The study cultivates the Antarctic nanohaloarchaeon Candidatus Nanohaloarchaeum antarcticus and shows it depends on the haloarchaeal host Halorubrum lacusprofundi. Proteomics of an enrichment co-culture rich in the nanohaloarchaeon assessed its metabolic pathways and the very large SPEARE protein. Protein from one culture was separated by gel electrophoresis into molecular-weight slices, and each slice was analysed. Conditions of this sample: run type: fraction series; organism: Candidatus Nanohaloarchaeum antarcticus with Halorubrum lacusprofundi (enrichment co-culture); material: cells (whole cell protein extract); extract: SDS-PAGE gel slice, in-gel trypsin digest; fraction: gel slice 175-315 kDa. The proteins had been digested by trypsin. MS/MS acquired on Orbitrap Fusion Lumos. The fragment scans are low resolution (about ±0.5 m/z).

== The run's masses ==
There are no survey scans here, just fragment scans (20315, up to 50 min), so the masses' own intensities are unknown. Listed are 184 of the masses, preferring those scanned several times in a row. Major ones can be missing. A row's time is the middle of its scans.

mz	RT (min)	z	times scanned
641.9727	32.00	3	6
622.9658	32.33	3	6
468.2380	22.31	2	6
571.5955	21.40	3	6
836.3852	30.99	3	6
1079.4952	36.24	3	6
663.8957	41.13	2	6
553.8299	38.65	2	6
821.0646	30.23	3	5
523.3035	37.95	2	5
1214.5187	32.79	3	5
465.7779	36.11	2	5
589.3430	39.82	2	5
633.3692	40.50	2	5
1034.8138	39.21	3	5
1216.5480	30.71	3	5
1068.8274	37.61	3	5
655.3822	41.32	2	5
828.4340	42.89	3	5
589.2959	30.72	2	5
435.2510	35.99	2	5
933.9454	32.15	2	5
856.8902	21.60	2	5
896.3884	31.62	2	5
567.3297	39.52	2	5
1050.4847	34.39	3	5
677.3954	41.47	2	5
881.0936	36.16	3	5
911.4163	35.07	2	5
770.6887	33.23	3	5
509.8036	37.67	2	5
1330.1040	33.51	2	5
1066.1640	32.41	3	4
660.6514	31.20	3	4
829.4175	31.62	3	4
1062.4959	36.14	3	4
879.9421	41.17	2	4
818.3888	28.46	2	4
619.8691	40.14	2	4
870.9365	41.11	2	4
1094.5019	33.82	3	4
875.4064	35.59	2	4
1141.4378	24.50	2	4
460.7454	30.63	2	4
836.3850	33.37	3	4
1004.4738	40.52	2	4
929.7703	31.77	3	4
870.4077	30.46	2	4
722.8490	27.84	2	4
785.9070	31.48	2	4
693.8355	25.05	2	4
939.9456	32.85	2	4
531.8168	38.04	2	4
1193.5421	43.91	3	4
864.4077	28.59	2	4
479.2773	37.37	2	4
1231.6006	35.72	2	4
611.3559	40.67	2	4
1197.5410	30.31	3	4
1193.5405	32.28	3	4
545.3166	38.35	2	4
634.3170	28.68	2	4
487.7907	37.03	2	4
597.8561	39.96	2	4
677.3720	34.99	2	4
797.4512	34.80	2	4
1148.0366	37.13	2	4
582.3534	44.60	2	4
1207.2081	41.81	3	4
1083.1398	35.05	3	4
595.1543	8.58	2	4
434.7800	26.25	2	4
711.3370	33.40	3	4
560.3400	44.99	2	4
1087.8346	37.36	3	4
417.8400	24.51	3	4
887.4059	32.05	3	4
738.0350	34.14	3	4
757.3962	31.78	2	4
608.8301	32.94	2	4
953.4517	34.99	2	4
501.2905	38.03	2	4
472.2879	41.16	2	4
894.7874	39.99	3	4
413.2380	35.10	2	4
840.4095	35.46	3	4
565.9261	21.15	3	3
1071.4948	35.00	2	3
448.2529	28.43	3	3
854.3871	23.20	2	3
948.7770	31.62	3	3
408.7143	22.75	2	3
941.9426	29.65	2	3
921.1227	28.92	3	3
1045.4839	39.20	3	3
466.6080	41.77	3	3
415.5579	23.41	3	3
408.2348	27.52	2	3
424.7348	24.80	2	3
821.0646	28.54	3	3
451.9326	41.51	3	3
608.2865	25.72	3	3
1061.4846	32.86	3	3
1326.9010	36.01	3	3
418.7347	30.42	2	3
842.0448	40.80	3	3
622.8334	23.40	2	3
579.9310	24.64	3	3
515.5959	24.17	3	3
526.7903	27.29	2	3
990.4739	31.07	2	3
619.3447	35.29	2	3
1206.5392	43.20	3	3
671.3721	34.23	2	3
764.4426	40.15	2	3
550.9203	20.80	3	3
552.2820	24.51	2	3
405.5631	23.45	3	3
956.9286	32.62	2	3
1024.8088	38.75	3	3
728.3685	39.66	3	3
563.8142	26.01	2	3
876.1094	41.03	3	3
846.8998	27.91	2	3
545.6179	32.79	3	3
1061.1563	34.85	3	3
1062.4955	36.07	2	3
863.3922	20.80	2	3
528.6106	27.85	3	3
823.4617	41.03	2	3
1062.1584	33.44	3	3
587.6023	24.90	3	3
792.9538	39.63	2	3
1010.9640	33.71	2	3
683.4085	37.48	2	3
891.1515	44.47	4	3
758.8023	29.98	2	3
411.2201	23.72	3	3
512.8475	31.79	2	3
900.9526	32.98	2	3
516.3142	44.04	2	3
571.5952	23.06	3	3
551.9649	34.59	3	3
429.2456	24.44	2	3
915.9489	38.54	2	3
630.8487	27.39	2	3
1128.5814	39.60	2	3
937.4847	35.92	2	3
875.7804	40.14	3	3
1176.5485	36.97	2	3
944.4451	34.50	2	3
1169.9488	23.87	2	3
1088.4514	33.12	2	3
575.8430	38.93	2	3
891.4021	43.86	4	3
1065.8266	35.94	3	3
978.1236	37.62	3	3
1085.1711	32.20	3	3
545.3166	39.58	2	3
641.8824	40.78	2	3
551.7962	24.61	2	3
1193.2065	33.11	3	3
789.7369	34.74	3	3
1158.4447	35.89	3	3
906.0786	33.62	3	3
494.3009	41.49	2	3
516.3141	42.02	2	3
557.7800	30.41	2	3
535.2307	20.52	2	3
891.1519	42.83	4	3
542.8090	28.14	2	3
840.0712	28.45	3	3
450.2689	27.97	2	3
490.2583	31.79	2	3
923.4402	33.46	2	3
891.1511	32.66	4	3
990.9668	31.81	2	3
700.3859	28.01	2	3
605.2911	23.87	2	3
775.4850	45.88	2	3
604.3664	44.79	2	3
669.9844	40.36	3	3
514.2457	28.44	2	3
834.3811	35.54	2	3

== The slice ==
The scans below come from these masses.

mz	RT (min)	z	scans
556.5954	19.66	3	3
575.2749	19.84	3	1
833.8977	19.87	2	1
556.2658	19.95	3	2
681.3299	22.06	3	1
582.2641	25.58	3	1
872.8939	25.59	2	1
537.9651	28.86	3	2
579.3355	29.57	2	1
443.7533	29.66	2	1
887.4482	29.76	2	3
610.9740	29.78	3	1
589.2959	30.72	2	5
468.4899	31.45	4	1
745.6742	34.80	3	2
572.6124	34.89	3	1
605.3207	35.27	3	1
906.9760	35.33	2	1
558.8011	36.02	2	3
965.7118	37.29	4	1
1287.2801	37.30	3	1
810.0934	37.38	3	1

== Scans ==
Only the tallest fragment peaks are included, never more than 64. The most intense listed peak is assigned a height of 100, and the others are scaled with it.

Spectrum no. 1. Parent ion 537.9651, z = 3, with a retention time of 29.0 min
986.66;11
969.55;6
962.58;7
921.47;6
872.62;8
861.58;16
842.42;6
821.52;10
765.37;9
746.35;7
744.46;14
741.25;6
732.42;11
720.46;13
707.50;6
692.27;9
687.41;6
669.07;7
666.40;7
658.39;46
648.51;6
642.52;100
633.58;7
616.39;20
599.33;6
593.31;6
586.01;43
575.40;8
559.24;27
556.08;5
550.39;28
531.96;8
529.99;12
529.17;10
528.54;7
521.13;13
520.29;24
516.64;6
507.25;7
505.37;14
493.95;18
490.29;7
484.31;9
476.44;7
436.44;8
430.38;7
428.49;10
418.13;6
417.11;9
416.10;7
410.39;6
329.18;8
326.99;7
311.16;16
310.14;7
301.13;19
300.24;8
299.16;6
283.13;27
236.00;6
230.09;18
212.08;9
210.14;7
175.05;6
Suggested sequence: DGGVLALNQKGEAIAR, probability 0.99
Peak annotations: y1 (175.05); b3-H2O (212.08); b3 (230.09); a4 (301.13); b4-H2O (311.16); b4 (329.18); y4 (430.38); y9²⁺ (493.95); precursor-H2O³⁺ (531.96); y10²⁺ (550.39); y5 (559.24); y11²⁺ (586.01); y6-NH3 (599.33); y6 (616.39); y12²⁺ (642.52); y13²⁺ (692.27); y14²⁺ (720.46); y7 (744.46); y8 (872.62); y9-NH3 (969.55); y9 (986.66)

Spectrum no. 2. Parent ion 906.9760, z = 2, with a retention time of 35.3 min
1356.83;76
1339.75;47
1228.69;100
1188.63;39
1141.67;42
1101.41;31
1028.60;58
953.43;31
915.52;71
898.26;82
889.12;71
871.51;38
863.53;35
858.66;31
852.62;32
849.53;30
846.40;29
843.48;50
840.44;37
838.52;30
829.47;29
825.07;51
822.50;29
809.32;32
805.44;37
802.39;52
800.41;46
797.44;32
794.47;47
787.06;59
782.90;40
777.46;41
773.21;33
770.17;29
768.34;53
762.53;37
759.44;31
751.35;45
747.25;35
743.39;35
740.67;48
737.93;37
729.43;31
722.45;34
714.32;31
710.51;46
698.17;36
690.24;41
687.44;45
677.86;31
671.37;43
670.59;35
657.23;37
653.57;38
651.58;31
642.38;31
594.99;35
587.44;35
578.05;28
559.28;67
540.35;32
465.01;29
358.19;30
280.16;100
Suggested sequence: ASQAVQSLLDLQPDTAR, probability 0.99
Peak annotations: b4 (358.19); y5 (559.28); y6 (687.44); y7 (800.41); y16²⁺ (871.51); precursor-H2O²⁺ (898.26); y8 (915.52); y9 (1028.60); y10 (1141.67); y11 (1228.69); y12 (1356.83)

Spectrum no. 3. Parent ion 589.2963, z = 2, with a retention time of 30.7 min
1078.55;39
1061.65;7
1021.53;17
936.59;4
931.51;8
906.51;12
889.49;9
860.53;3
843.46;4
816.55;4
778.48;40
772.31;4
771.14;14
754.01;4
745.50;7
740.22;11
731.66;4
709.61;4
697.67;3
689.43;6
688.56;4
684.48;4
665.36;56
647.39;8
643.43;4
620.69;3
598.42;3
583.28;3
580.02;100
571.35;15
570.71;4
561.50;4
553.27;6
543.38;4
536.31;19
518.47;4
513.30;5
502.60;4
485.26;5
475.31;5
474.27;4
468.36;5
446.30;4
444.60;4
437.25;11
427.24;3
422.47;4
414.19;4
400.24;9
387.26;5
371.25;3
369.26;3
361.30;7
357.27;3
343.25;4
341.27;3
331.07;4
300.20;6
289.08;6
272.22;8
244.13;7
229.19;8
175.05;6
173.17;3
Suggested sequence: VGDQIEVFDR, probability 0.99
Peak annotations: y1 (175.05); a3 (244.13); b4 (400.24); y3 (437.25); a5 (485.26); b5 (513.30); y4 (536.31); precursor-H2O²⁺ (580.02); y5-H2O (647.39); y5 (665.36); y6 (778.48); a8 (860.53); y7-NH3 (889.49); y7 (906.51); y8 (1021.53); y9 (1078.55)

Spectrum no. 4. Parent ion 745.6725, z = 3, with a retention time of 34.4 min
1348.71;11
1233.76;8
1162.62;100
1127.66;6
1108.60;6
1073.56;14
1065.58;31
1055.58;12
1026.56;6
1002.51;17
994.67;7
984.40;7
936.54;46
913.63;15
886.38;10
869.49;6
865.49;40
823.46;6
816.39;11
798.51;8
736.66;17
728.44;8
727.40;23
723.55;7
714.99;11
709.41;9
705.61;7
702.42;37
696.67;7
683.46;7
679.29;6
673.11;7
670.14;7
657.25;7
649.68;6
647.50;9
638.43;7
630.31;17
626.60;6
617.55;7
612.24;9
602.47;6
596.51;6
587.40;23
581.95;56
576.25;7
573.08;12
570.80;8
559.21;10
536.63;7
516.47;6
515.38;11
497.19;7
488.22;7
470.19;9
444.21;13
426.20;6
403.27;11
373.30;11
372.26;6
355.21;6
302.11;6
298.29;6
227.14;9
Suggested sequence: ATEAAADDAADAPEAYDALLDR, probability 0.99
Peak annotations: b3 (302.11); b4-H2O (355.21); b4 (373.30); y3 (403.27); b5-H2O (426.20); b5 (444.21); b6-H2O (497.19); b6 (515.38); y10²⁺ (581.95); y5 (587.40); b7-H2O (612.24); y11²⁺ (617.55); b7 (630.31); y6 (702.42); b8-H2O (727.40); b8-H2O M+1 (728.44); b9 (816.39); y7 (865.49); b10-H2O (869.49); y8 (936.54); b11-H2O (984.40); b11 (1002.51); b12-H2O (1055.58); y9 (1065.58); b12 or y21-H2O²⁺ (1073.56); y10 (1162.62); y11 (1233.76); y12 (1348.71)

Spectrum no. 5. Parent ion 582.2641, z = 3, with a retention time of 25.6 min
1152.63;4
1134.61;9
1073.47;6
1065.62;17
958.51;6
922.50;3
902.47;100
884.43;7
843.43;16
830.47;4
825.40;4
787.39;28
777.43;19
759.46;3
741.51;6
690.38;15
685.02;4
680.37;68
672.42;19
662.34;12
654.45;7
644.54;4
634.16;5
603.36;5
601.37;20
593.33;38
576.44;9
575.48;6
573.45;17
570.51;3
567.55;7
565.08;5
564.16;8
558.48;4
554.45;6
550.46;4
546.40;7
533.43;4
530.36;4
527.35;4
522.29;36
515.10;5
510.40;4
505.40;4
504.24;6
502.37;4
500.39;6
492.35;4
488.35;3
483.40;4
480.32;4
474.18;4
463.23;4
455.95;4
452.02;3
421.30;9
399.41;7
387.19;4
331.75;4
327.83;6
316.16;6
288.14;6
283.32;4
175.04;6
Suggested sequence: RLETTADDYSATMDR, probability 0.99
Peak annotations: b3 (399.41); y3 (421.30); b4-NH3 (483.40); b4 (500.39); y4-H2O (504.24); y4 (522.29); b9²⁺ (533.43); precursor-H2O³⁺ (576.44); y5 (593.33); b5 (601.37); y6-H2O (662.34); b6 (672.42); y6 (680.37); b7 (787.39); y7-H2O (825.40); y7 (843.43); b8-H2O (884.43); b8 (902.47); y8 (958.51); b9 (1065.62); y9 (1073.47); b10-H2O (1134.61); b10 (1152.63)

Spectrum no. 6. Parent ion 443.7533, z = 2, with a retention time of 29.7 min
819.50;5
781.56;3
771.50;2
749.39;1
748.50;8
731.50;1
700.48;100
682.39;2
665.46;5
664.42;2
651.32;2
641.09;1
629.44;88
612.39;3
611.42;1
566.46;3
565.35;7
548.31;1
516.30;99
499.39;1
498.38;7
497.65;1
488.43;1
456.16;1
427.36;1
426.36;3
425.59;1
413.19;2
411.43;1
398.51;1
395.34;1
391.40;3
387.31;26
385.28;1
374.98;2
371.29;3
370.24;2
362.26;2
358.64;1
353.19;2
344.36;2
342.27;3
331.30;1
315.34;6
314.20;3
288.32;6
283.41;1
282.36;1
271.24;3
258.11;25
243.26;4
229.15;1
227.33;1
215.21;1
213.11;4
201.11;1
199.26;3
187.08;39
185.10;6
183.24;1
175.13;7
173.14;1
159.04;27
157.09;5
Suggested sequence: DAALEVIR, probability 0.99
Peak annotations: y1-H2O (157.09); a2 (159.04); y1 (175.13); b2 (187.08); b3 (258.11); y2-NH3 (271.24); y2 (288.32); y5²⁺ (315.34); b4 (371.29); y3 (387.31); y4-H2O (498.38); y4-H2O M+1 (499.39); y4 (516.30); y5-NH3 (612.39); y5 (629.44); y6 (700.48)

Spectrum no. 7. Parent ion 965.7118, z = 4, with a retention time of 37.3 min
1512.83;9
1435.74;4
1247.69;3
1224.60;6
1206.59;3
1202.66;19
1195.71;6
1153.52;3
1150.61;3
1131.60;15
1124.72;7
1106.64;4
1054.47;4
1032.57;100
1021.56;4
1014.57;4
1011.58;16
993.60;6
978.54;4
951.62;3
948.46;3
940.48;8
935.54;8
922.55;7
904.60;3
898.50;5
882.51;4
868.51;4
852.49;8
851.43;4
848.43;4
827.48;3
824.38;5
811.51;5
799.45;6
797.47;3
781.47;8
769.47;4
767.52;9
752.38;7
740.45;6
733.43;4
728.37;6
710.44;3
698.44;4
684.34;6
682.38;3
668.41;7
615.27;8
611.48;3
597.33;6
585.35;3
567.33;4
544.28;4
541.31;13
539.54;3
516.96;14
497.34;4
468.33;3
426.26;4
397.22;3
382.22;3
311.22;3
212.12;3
Suggested sequence: IETPVAEAEAIAVDDGPEPADAADPNVAVPSDDEAIASK, probability 0.90
Peak annotations: y9²⁺ (468.33); y10²⁺ (516.96); b6 (611.48); y7 (733.43); b7 (740.45); b8 (811.51); y8 (848.43); b9-H2O (922.55); y9 (935.54); b9 (940.48); y20²⁺ (978.54); b10-H2O (993.60); b10 (1011.58); y10-H2O (1014.57); y10 (1032.57); b11-H2O (1106.64); b11 (1124.72); y11 (1131.60); b12 (1195.71); y12 (1202.66); y15 (1512.83)

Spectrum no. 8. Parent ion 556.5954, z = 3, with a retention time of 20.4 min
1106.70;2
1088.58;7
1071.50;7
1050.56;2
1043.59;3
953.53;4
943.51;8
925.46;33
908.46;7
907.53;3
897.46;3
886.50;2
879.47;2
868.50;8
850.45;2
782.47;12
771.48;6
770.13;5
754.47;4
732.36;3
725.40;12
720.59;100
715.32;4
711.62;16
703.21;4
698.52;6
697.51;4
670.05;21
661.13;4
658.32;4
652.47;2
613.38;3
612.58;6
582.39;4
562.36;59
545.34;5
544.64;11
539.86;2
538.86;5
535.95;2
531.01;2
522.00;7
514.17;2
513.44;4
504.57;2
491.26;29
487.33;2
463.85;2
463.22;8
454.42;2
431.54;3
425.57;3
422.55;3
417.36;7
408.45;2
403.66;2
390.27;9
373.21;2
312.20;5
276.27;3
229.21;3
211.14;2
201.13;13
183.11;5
Suggested sequence: EVTNRNGN[Deamidated]GYATNTR, probability 0.50; else EVTNRN[Deamidated]GNGYATNTR, probability 0.45
Localization is not certain.
Peak annotations for the leading candidate: a2 (201.13); b2 (229.21); y2 (276.27); b3-H2O (312.20); y3 (390.27); b9-H2O²⁺ (463.22); y4 (491.26); y5 (562.36); b5-H2O (582.39); y12²⁺ (670.05); y13-H2O²⁺ (711.62); y13²⁺ (720.59); y6 (725.40); y14²⁺ (770.13); b7 (771.48); y7 (782.47); b8-H2O (868.50); b8 (886.50); y8 (897.46); b9-H2O (925.46); b9 (943.51); b10-H2O (1088.58)

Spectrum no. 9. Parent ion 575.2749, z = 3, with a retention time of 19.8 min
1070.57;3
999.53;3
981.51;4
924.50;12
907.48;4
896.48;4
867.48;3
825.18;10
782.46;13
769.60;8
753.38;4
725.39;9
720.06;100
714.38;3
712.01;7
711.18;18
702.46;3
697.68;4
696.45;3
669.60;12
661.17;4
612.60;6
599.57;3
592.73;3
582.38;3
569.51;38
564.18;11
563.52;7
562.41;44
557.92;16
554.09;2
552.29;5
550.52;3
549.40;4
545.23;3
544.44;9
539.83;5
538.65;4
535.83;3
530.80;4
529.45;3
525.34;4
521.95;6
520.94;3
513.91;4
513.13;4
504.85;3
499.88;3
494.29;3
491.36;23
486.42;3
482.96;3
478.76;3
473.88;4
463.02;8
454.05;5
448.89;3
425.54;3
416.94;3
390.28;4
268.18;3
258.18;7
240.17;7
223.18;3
Suggested sequence: E[Carbamidomethyl]VTNRNGNGYATNTR, probability 0.50; else [Carbamidomethyl]-EVTNRNGNGYATNTR, probability 0.35
Localization is not certain.
Peak annotations for the leading candidate: b2-H2O (268.18); y3 (390.28); y8²⁺ (448.89); b8-H2O²⁺ (463.02); y4 (491.36); y5-H2O (544.44); y5 (562.41); y5 M+1 (563.52); precursor-H2O³⁺ (569.51); y11²⁺ (612.60); y12²⁺ (669.60); y13-H2O²⁺ (711.18); y13²⁺ (720.06); y6 (725.39); y14²⁺ (769.60); y7 (782.46); y8 (896.48); b8-H2O (924.50); b9 (999.53)

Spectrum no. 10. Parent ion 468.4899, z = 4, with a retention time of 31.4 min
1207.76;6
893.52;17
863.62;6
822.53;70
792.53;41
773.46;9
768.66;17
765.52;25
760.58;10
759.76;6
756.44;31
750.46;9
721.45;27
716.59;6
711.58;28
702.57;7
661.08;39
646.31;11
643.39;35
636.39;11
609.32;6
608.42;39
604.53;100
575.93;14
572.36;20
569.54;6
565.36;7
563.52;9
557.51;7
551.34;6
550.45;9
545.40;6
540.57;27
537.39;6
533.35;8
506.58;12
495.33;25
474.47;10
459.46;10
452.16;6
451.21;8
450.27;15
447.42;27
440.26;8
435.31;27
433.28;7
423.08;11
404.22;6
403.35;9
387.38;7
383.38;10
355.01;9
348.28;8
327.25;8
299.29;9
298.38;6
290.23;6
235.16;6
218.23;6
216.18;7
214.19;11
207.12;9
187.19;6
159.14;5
Suggested sequence: FSTNTLGAWHLAHPYR, probability 0.99
Peak annotations: imm(W) (159.14); a2 (207.12); b2 (235.16); y10³⁺ (403.35); b4-NH3 (433.28); y3 (435.31); y7²⁺ (447.42); b4 (450.27); b5-H2O (533.35); y8²⁺ (540.57); b5 (551.34); y4 (572.36); y9²⁺ (575.93); y10²⁺ (604.53); a6 (636.39); y5 (643.39); b6-H2O (646.31); y11²⁺ (661.08); y12-H2O²⁺ (702.57); y12²⁺ (711.58); b7 (721.45); y6 (756.44); y13²⁺ (768.66); b8 (792.53); y7 (893.52); y10 (1207.76)

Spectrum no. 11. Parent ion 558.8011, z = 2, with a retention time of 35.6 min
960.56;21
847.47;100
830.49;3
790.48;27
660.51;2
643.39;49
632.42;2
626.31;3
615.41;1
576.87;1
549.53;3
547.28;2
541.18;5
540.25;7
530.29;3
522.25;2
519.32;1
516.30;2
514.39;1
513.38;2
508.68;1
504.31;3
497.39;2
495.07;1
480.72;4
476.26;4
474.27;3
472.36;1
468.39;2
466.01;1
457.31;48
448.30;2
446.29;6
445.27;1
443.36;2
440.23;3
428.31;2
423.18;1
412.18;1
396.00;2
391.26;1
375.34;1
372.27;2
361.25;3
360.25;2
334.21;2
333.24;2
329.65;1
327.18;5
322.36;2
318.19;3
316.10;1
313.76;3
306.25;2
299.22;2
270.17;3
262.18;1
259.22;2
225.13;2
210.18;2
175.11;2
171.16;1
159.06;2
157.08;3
Suggested sequence: GVIGFWPANR, probability 0.99
Peak annotations: imm(W) (159.06); b3 (270.17); a4 (299.22); y5²⁺ (322.36); b4 (327.18); y4-NH3 (440.23); a5 (446.29); y4 (457.31); b5 (474.27); y9²⁺ (530.29); y5-NH3 (626.31); a6 (632.42); y5 (643.39); b6 (660.51); y6 (790.48); y7-NH3 (830.49); y7 (847.47); y8 (960.56)

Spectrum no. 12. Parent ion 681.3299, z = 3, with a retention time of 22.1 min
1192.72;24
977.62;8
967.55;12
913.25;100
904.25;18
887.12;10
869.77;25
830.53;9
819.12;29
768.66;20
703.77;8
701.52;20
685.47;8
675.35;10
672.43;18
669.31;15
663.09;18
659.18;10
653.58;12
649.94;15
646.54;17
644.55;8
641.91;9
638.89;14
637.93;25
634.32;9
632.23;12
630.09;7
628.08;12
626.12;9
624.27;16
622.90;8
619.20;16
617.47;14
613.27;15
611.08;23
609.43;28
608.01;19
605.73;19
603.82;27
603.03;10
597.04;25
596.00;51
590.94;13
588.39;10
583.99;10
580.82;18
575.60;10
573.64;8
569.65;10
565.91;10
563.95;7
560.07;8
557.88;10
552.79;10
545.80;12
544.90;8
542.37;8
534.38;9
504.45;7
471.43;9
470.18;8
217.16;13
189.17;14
Suggested sequence: SESTTEDVPKHEPEAVASK selected as M+1, probability 0.99
Peak annotations: a2 (189.17); b2 or y2-NH3 (217.16); y12²⁺ (646.54); precursor-H2O³⁺ (675.35); y7 (701.52); y13²⁺ (703.77); y14²⁺ (768.66); y15²⁺ (819.12); y8 (830.53); y16²⁺ (869.77); y17²⁺ (913.25); y9 (967.55); y18²⁺ (977.62); y11 (1192.72)

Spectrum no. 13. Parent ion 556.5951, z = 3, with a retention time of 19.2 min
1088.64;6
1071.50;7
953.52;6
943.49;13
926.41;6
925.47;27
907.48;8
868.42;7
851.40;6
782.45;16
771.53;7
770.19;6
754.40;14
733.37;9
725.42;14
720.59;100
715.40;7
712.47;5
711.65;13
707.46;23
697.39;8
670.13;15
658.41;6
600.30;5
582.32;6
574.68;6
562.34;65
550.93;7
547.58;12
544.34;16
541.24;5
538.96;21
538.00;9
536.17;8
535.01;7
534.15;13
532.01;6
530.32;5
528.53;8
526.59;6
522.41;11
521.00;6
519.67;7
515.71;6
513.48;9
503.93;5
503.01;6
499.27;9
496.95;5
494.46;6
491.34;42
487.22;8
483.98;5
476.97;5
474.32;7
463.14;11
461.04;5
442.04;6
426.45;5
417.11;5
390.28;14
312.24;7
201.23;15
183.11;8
Suggested sequence: EVTNRN[Deamidated]GNGYATNTR, probability 0.80; else EVTNRNGN[Deamidated]GYATNTR, probability 0.15
Localization is not certain.
Peak annotations for the leading candidate: a2 (201.23); b3-H2O (312.24); y3 (390.28); y4-NH3 (474.32); y4 (491.34); y5-H2O (544.34); y5 (562.34); b5-H2O (582.32); b5 (600.30); y12²⁺ (670.13); y6-H2O (707.46); b6 (715.40); y13²⁺ (720.59); y6 (725.42); b7-H2O (754.40); y7 (782.45); b8-H2O (868.42); b9-H2O (925.47); b9 (943.49); y9 (953.52)

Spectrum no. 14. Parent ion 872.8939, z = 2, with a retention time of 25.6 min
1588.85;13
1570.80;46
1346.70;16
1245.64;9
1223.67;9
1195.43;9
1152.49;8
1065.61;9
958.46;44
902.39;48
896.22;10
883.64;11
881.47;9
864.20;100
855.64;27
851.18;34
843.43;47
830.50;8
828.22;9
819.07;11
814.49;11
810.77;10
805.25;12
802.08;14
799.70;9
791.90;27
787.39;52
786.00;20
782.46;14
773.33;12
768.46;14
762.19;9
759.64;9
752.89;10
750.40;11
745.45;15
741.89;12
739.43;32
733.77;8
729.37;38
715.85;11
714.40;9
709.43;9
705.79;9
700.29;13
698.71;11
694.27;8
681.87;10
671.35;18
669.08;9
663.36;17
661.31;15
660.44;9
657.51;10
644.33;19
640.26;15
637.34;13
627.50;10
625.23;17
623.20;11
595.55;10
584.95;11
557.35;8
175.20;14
The same neutral mass as scan 5, at another charge and at about the same time. Shared peaks include that scan's b7, b8, b9, b10, y7 and y8.
Suggested sequence: RLETTADDYSATMDR, probability 0.99
Peak annotations: y1 (175.20); a6 (644.33); y13-H2O²⁺ (729.37); b14²⁺ or y14-H2O²⁺ (786.00); b7 (787.39); y7 (843.43); precursor-H2O²⁺ (864.20); b8 (902.39); y8 (958.46); b9 (1065.61); b10 (1152.49); b11 (1223.67); y11 (1245.64); y12 (1346.70); b14 (1570.80); y14 (1588.85)

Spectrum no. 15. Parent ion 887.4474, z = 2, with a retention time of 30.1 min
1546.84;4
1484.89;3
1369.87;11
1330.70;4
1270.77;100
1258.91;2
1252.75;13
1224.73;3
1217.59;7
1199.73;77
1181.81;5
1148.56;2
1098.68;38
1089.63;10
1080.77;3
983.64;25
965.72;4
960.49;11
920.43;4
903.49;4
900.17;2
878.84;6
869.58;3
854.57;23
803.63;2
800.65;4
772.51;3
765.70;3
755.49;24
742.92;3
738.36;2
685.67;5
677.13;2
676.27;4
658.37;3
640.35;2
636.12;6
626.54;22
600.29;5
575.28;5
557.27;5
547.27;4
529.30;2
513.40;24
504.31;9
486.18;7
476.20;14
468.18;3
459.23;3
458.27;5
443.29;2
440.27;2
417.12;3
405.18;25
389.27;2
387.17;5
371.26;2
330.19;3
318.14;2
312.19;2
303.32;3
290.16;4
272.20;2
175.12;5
Suggested sequence: SSDDVATDEVELPIKR, probability 0.99
Peak annotations: b3-H2O (272.20); b3 (290.16); y2 (303.32); b4-H2O (387.17); b4 (405.18); a5 (476.20); b5-H2O (486.18); b5 (504.31); y4 (513.40); a6 (547.27); b6-H2O (557.27); b6 (575.28); y5 (626.54); b7-H2O (658.37); b7 (676.27); b7 M+1 (677.13); y13²⁺ (742.92); y6 (755.49); y7 (854.57); b9 (920.43); y8-H2O (965.72); y8 (983.64); y9-H2O (1080.77); y9 (1098.68); b11 (1148.56); y10-H2O (1181.81); y10 (1199.73); y11-H2O (1252.75); y11 (1270.77); a13 (1330.70); y12 (1369.87); y13 (1484.89)

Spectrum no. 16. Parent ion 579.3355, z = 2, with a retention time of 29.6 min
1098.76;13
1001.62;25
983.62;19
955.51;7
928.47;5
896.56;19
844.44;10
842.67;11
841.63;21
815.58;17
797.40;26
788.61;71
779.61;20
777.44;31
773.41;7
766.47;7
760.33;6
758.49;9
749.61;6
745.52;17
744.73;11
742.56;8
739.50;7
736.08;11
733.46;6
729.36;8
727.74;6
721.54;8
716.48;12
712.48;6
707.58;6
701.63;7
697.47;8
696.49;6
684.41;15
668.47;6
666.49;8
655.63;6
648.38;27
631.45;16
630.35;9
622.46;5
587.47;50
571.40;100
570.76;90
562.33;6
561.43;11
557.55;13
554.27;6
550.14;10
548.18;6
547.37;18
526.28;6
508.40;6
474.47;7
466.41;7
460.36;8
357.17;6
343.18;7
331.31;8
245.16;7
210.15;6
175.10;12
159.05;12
Suggested sequence: RGEIDLIVSR, probability 0.99
Peak annotations: y1 (175.10); y2-NH3 (245.16); b3 (343.18); y4 (474.47); b5-NH3 (554.27); precursor-H2O²⁺ (570.76); b5 (571.40); y5 (587.47); b6-H2O (666.49); b6 (684.41); y7 (815.58); b8 (896.56); b9 (983.62); y9 (1001.62)

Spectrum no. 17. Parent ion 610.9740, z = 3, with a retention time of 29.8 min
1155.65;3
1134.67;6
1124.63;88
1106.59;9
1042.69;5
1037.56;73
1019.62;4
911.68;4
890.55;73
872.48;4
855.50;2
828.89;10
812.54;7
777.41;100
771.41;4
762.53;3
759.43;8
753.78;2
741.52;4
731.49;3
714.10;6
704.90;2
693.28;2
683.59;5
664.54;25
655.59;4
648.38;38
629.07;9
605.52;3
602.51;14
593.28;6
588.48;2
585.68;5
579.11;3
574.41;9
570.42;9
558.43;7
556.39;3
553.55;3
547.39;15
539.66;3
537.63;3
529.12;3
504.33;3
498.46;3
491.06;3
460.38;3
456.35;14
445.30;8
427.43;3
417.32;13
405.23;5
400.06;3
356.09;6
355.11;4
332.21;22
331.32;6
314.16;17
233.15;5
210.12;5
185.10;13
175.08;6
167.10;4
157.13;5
Suggested sequence: SSDDVATDEVELPIK[Carbamidomethyl]R, probability 0.35
Peak annotations: b4 (405.23); y7²⁺ or y3-NH3 (456.35); b5 (504.33); y4 (570.42); y10²⁺ (629.07); a7 (648.38); y11²⁺ (664.54); y5 (683.59); y12²⁺ (714.10); y13²⁺ (771.41); y6 (812.54); y14²⁺ or b15²⁺ (828.89); y15²⁺ (872.48); y7 (911.68); y9 (1155.65)

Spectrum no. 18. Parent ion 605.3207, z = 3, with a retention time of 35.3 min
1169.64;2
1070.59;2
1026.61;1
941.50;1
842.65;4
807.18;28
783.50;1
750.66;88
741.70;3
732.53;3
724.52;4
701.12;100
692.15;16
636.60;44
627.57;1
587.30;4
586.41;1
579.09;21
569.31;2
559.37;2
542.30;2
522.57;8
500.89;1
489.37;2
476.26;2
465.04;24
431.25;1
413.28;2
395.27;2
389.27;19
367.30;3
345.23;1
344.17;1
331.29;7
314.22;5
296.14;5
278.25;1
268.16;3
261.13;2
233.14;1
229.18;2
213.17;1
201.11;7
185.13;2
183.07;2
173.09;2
Suggested sequence: EAIVEDLDGAGALLDRR selected as M+1, probability 0.99
Peak annotations: a2 (173.09); b2 (201.11); b3-H2O (296.14); b3 (314.22); y2 (331.29); b4-H2O (395.27); y9²⁺ (465.04); y10²⁺ (522.57); y4 (559.37); y11²⁺ (579.09); y12²⁺ (636.60); y13-H2O²⁺ (692.15); y13²⁺ (701.12); y14²⁺ (750.66); y15²⁺ (807.18); y16²⁺ (842.65)

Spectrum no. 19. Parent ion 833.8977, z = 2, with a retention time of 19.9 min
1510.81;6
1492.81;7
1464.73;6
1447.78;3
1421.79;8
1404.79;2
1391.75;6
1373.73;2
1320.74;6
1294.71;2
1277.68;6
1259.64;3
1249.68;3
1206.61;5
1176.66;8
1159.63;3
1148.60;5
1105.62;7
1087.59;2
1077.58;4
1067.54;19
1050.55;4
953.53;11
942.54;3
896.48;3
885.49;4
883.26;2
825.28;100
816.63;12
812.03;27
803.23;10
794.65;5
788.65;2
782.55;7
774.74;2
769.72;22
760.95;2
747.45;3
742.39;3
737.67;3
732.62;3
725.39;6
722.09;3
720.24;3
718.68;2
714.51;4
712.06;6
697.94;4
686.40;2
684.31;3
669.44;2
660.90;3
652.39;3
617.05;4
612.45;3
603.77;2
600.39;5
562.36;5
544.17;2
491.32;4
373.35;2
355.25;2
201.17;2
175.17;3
Suggested sequence: EVTNRNGNGYATNTR, probability 0.99
Peak annotations: y1 (175.17); a2 (201.17); y3-NH3 (373.35); y4 (491.32); y5 (562.36); b5 (600.39); y11²⁺ (612.45); y12²⁺ (669.44); a6 (686.40); b6 (714.51); y6 (725.39); y14²⁺ (769.72); y7 (782.55); precursor-H2O²⁺ (825.28); b8 (885.49); y8 (896.48); b9 (942.54); y9 (953.53); y10-NH3 (1050.55); y10 (1067.54); a10 (1077.58); b10-H2O (1087.59); b10 (1105.62); a11 (1148.60); b11-NH3 (1159.63); b11 (1176.66); y11-NH3 (1206.61); a12 (1249.68); b12-H2O (1259.64); b12 (1277.68); y12-NH3 (1320.74); b13-H2O (1373.73); b13 (1391.75); y13-NH3 (1421.79); a14 (1464.73); b14 (1492.81)

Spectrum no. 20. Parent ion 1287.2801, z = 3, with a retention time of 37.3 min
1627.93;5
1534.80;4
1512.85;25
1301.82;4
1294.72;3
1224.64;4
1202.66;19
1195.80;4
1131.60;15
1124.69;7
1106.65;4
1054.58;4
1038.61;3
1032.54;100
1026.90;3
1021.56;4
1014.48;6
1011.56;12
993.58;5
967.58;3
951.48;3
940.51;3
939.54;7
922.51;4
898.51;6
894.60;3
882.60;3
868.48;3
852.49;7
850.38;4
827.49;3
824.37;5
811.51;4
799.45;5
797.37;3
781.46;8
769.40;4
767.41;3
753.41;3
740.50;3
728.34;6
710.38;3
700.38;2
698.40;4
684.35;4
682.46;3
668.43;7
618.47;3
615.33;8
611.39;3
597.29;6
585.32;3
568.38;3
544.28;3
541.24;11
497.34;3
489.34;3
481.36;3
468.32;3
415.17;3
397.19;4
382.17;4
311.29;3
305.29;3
The same neutral mass as scan 7, in a different charge state and at about the same time. The peaks in common include scan 7's b10, b11, b12, y9²⁺, y10, y11, y12 and y15.
Suggested sequence: IETPVAEAEAIAVDDGPEPADAADPNVAVPSDDEAIASK, probability 0.99
Peak annotations: y3 (305.29); y9²⁺ (468.32); y5 (489.34); b6 (611.39); y6 (618.47); b7 (740.50); b8 (811.51); b9-H2O (922.51); b10-H2O (993.58); b10 (1011.56); y10 (1032.54); b11-H2O (1106.65); b11 (1124.69); y11 (1131.60); b12 (1195.80); y12 (1202.66); b13 (1294.72); y13 (1301.82); y15 (1512.85); y16 (1627.93)

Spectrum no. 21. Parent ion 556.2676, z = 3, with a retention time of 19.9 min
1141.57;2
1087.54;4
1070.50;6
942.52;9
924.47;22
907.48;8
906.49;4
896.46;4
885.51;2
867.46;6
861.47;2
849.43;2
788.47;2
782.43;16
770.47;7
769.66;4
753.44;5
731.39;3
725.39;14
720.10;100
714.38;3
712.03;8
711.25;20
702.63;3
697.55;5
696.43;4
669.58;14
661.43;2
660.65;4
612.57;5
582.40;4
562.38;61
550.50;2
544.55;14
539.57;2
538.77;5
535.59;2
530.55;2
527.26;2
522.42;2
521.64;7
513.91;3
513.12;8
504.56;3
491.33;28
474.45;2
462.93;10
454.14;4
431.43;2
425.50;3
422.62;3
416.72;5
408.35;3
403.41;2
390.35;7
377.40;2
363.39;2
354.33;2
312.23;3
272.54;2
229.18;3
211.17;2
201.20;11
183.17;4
The same neutral mass as scan 19, in a different charge state and at about the same time. Recurring here: scan 19's y4, y5, y6, y7, y8, y11²⁺, y12²⁺ and y14²⁺.
Suggested sequence: EVTNRNGNGYATNTR, probability 0.99
Peak annotations: a2 (201.20); b2-H2O (211.17); b2 (229.18); b3-H2O (312.23); y6²⁺ (363.39); y3 (390.35); b9-H2O²⁺ (462.93); y4 (491.33); b10-H2O²⁺ (544.55); y5 (562.38); b5-H2O (582.40); y11²⁺ (612.57); y12²⁺ (669.58); y13-H2O²⁺ or y13-NH3²⁺ (711.25); b6 (714.38); y13²⁺ (720.10); y6 (725.39); b7-H2O (753.44); y14²⁺ (769.66); y7 (782.43); b8-H2O (867.46); b8 (885.51); y8 (896.46); b9-H2O (924.47); b9 (942.52); b10-H2O (1087.54)

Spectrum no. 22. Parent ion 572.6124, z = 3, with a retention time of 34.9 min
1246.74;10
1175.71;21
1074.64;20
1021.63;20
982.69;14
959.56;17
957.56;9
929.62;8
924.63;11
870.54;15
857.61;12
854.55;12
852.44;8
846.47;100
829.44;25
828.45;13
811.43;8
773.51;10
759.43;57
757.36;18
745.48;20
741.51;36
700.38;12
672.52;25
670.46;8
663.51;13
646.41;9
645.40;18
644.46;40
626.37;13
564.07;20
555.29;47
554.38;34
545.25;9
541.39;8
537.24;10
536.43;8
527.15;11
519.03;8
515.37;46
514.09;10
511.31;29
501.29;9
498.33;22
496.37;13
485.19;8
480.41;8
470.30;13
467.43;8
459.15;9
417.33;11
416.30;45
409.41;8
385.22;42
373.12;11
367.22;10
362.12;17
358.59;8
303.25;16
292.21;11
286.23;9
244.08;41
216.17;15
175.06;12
Suggested sequence: GWEPATDISDEVLQR, probability 0.99
Peak annotations: y1 (175.06); a2 (216.17); b2 (244.08); y2-NH3 (286.23); y2 (303.25); b3 (373.12); y3 (416.30); y3 M+1 (417.33); b4 or b9-H2O²⁺ (470.30); y8²⁺ (480.41); y4-NH3 (498.33); y4 (515.37); b5 (541.39); y5-H2O (626.37); y5 (644.46); y5 M+1 (645.40); y12-H2O²⁺ (663.51); y12²⁺ (672.52); b7 (757.36); y6 (759.43); y7-H2O (828.45); y7 (846.47); b8-H2O (852.44); b8 (870.54); b9 (957.56); y8 (959.56); y9 (1074.64); y10 (1175.71); y11 (1246.74)

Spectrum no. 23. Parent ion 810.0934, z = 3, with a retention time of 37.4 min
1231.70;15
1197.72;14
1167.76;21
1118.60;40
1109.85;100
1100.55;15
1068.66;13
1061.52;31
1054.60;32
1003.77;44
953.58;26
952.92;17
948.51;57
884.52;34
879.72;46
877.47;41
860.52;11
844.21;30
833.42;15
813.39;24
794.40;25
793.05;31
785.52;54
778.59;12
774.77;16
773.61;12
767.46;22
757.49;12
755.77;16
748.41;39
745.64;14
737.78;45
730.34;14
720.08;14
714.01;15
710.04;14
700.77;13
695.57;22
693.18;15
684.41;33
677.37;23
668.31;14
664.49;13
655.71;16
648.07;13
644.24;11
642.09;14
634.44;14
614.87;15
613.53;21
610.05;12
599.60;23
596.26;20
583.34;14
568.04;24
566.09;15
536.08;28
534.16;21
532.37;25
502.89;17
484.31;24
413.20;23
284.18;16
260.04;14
Suggested sequence: TSIKNAGLPWELGLAEANQM[Oxidation]LR, probability 0.99
Peak annotations: b3-H2O (284.18); b11²⁺ (599.60); y5 (677.37); b13²⁺ (684.41); y19³⁺ (710.04); y6 (748.41); a8 (757.49); b8-H2O or b15-H2O²⁺ (767.46); b8 (785.52); y7 (877.47); y8 (948.51); y9 (1061.52); b10 (1068.66); y10-H2O (1100.55); y10 (1118.60); b11 (1197.72); y11 (1231.70)

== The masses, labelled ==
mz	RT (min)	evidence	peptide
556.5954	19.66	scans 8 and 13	EVTNRN[Deamidated]GNGYATNTR (site uncertain)
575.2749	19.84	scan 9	E[Carbamidomethyl]VTNRNGNGYATNTR (site uncertain)
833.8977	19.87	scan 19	EVTNRNGNGYATNTR
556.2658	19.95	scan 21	EVTNRNGNGYATNTR
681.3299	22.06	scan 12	SESTTEDVPKHEPEAVASK selected as M+1
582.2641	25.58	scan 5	RLETTADDYSATMDR
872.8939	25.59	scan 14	RLETTADDYSATMDR
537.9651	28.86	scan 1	DGGVLALNQKGEAIAR
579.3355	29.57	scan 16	RGEIDLIVSR
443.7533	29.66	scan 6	DAALEVIR
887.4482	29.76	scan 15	SSDDVATDEVELPIKR
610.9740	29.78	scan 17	SSDDVATDEVELPIK[Carbamidomethyl]R (only a guess)
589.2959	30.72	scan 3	VGDQIEVFDR
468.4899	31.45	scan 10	FSTNTLGAWHLAHPYR
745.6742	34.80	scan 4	ATEAAADDAADAPEAYDALLDR
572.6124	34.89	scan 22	GWEPATDISDEVLQR
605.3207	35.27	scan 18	EAIVEDLDGAGALLDRR selected as M+1
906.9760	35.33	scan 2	ASQAVQSLLDLQPDTAR
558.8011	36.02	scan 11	GVIGFWPANR
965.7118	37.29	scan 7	IETPVAEAEAIAVDDGPEPADAADPNVAVPSDDEAIASK
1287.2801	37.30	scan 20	IETPVAEAEAIAVDDGPEPADAADPNVAVPSDDEAIASK
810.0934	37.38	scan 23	TSIKNAGLPWELGLAEANQM[Oxidation]LR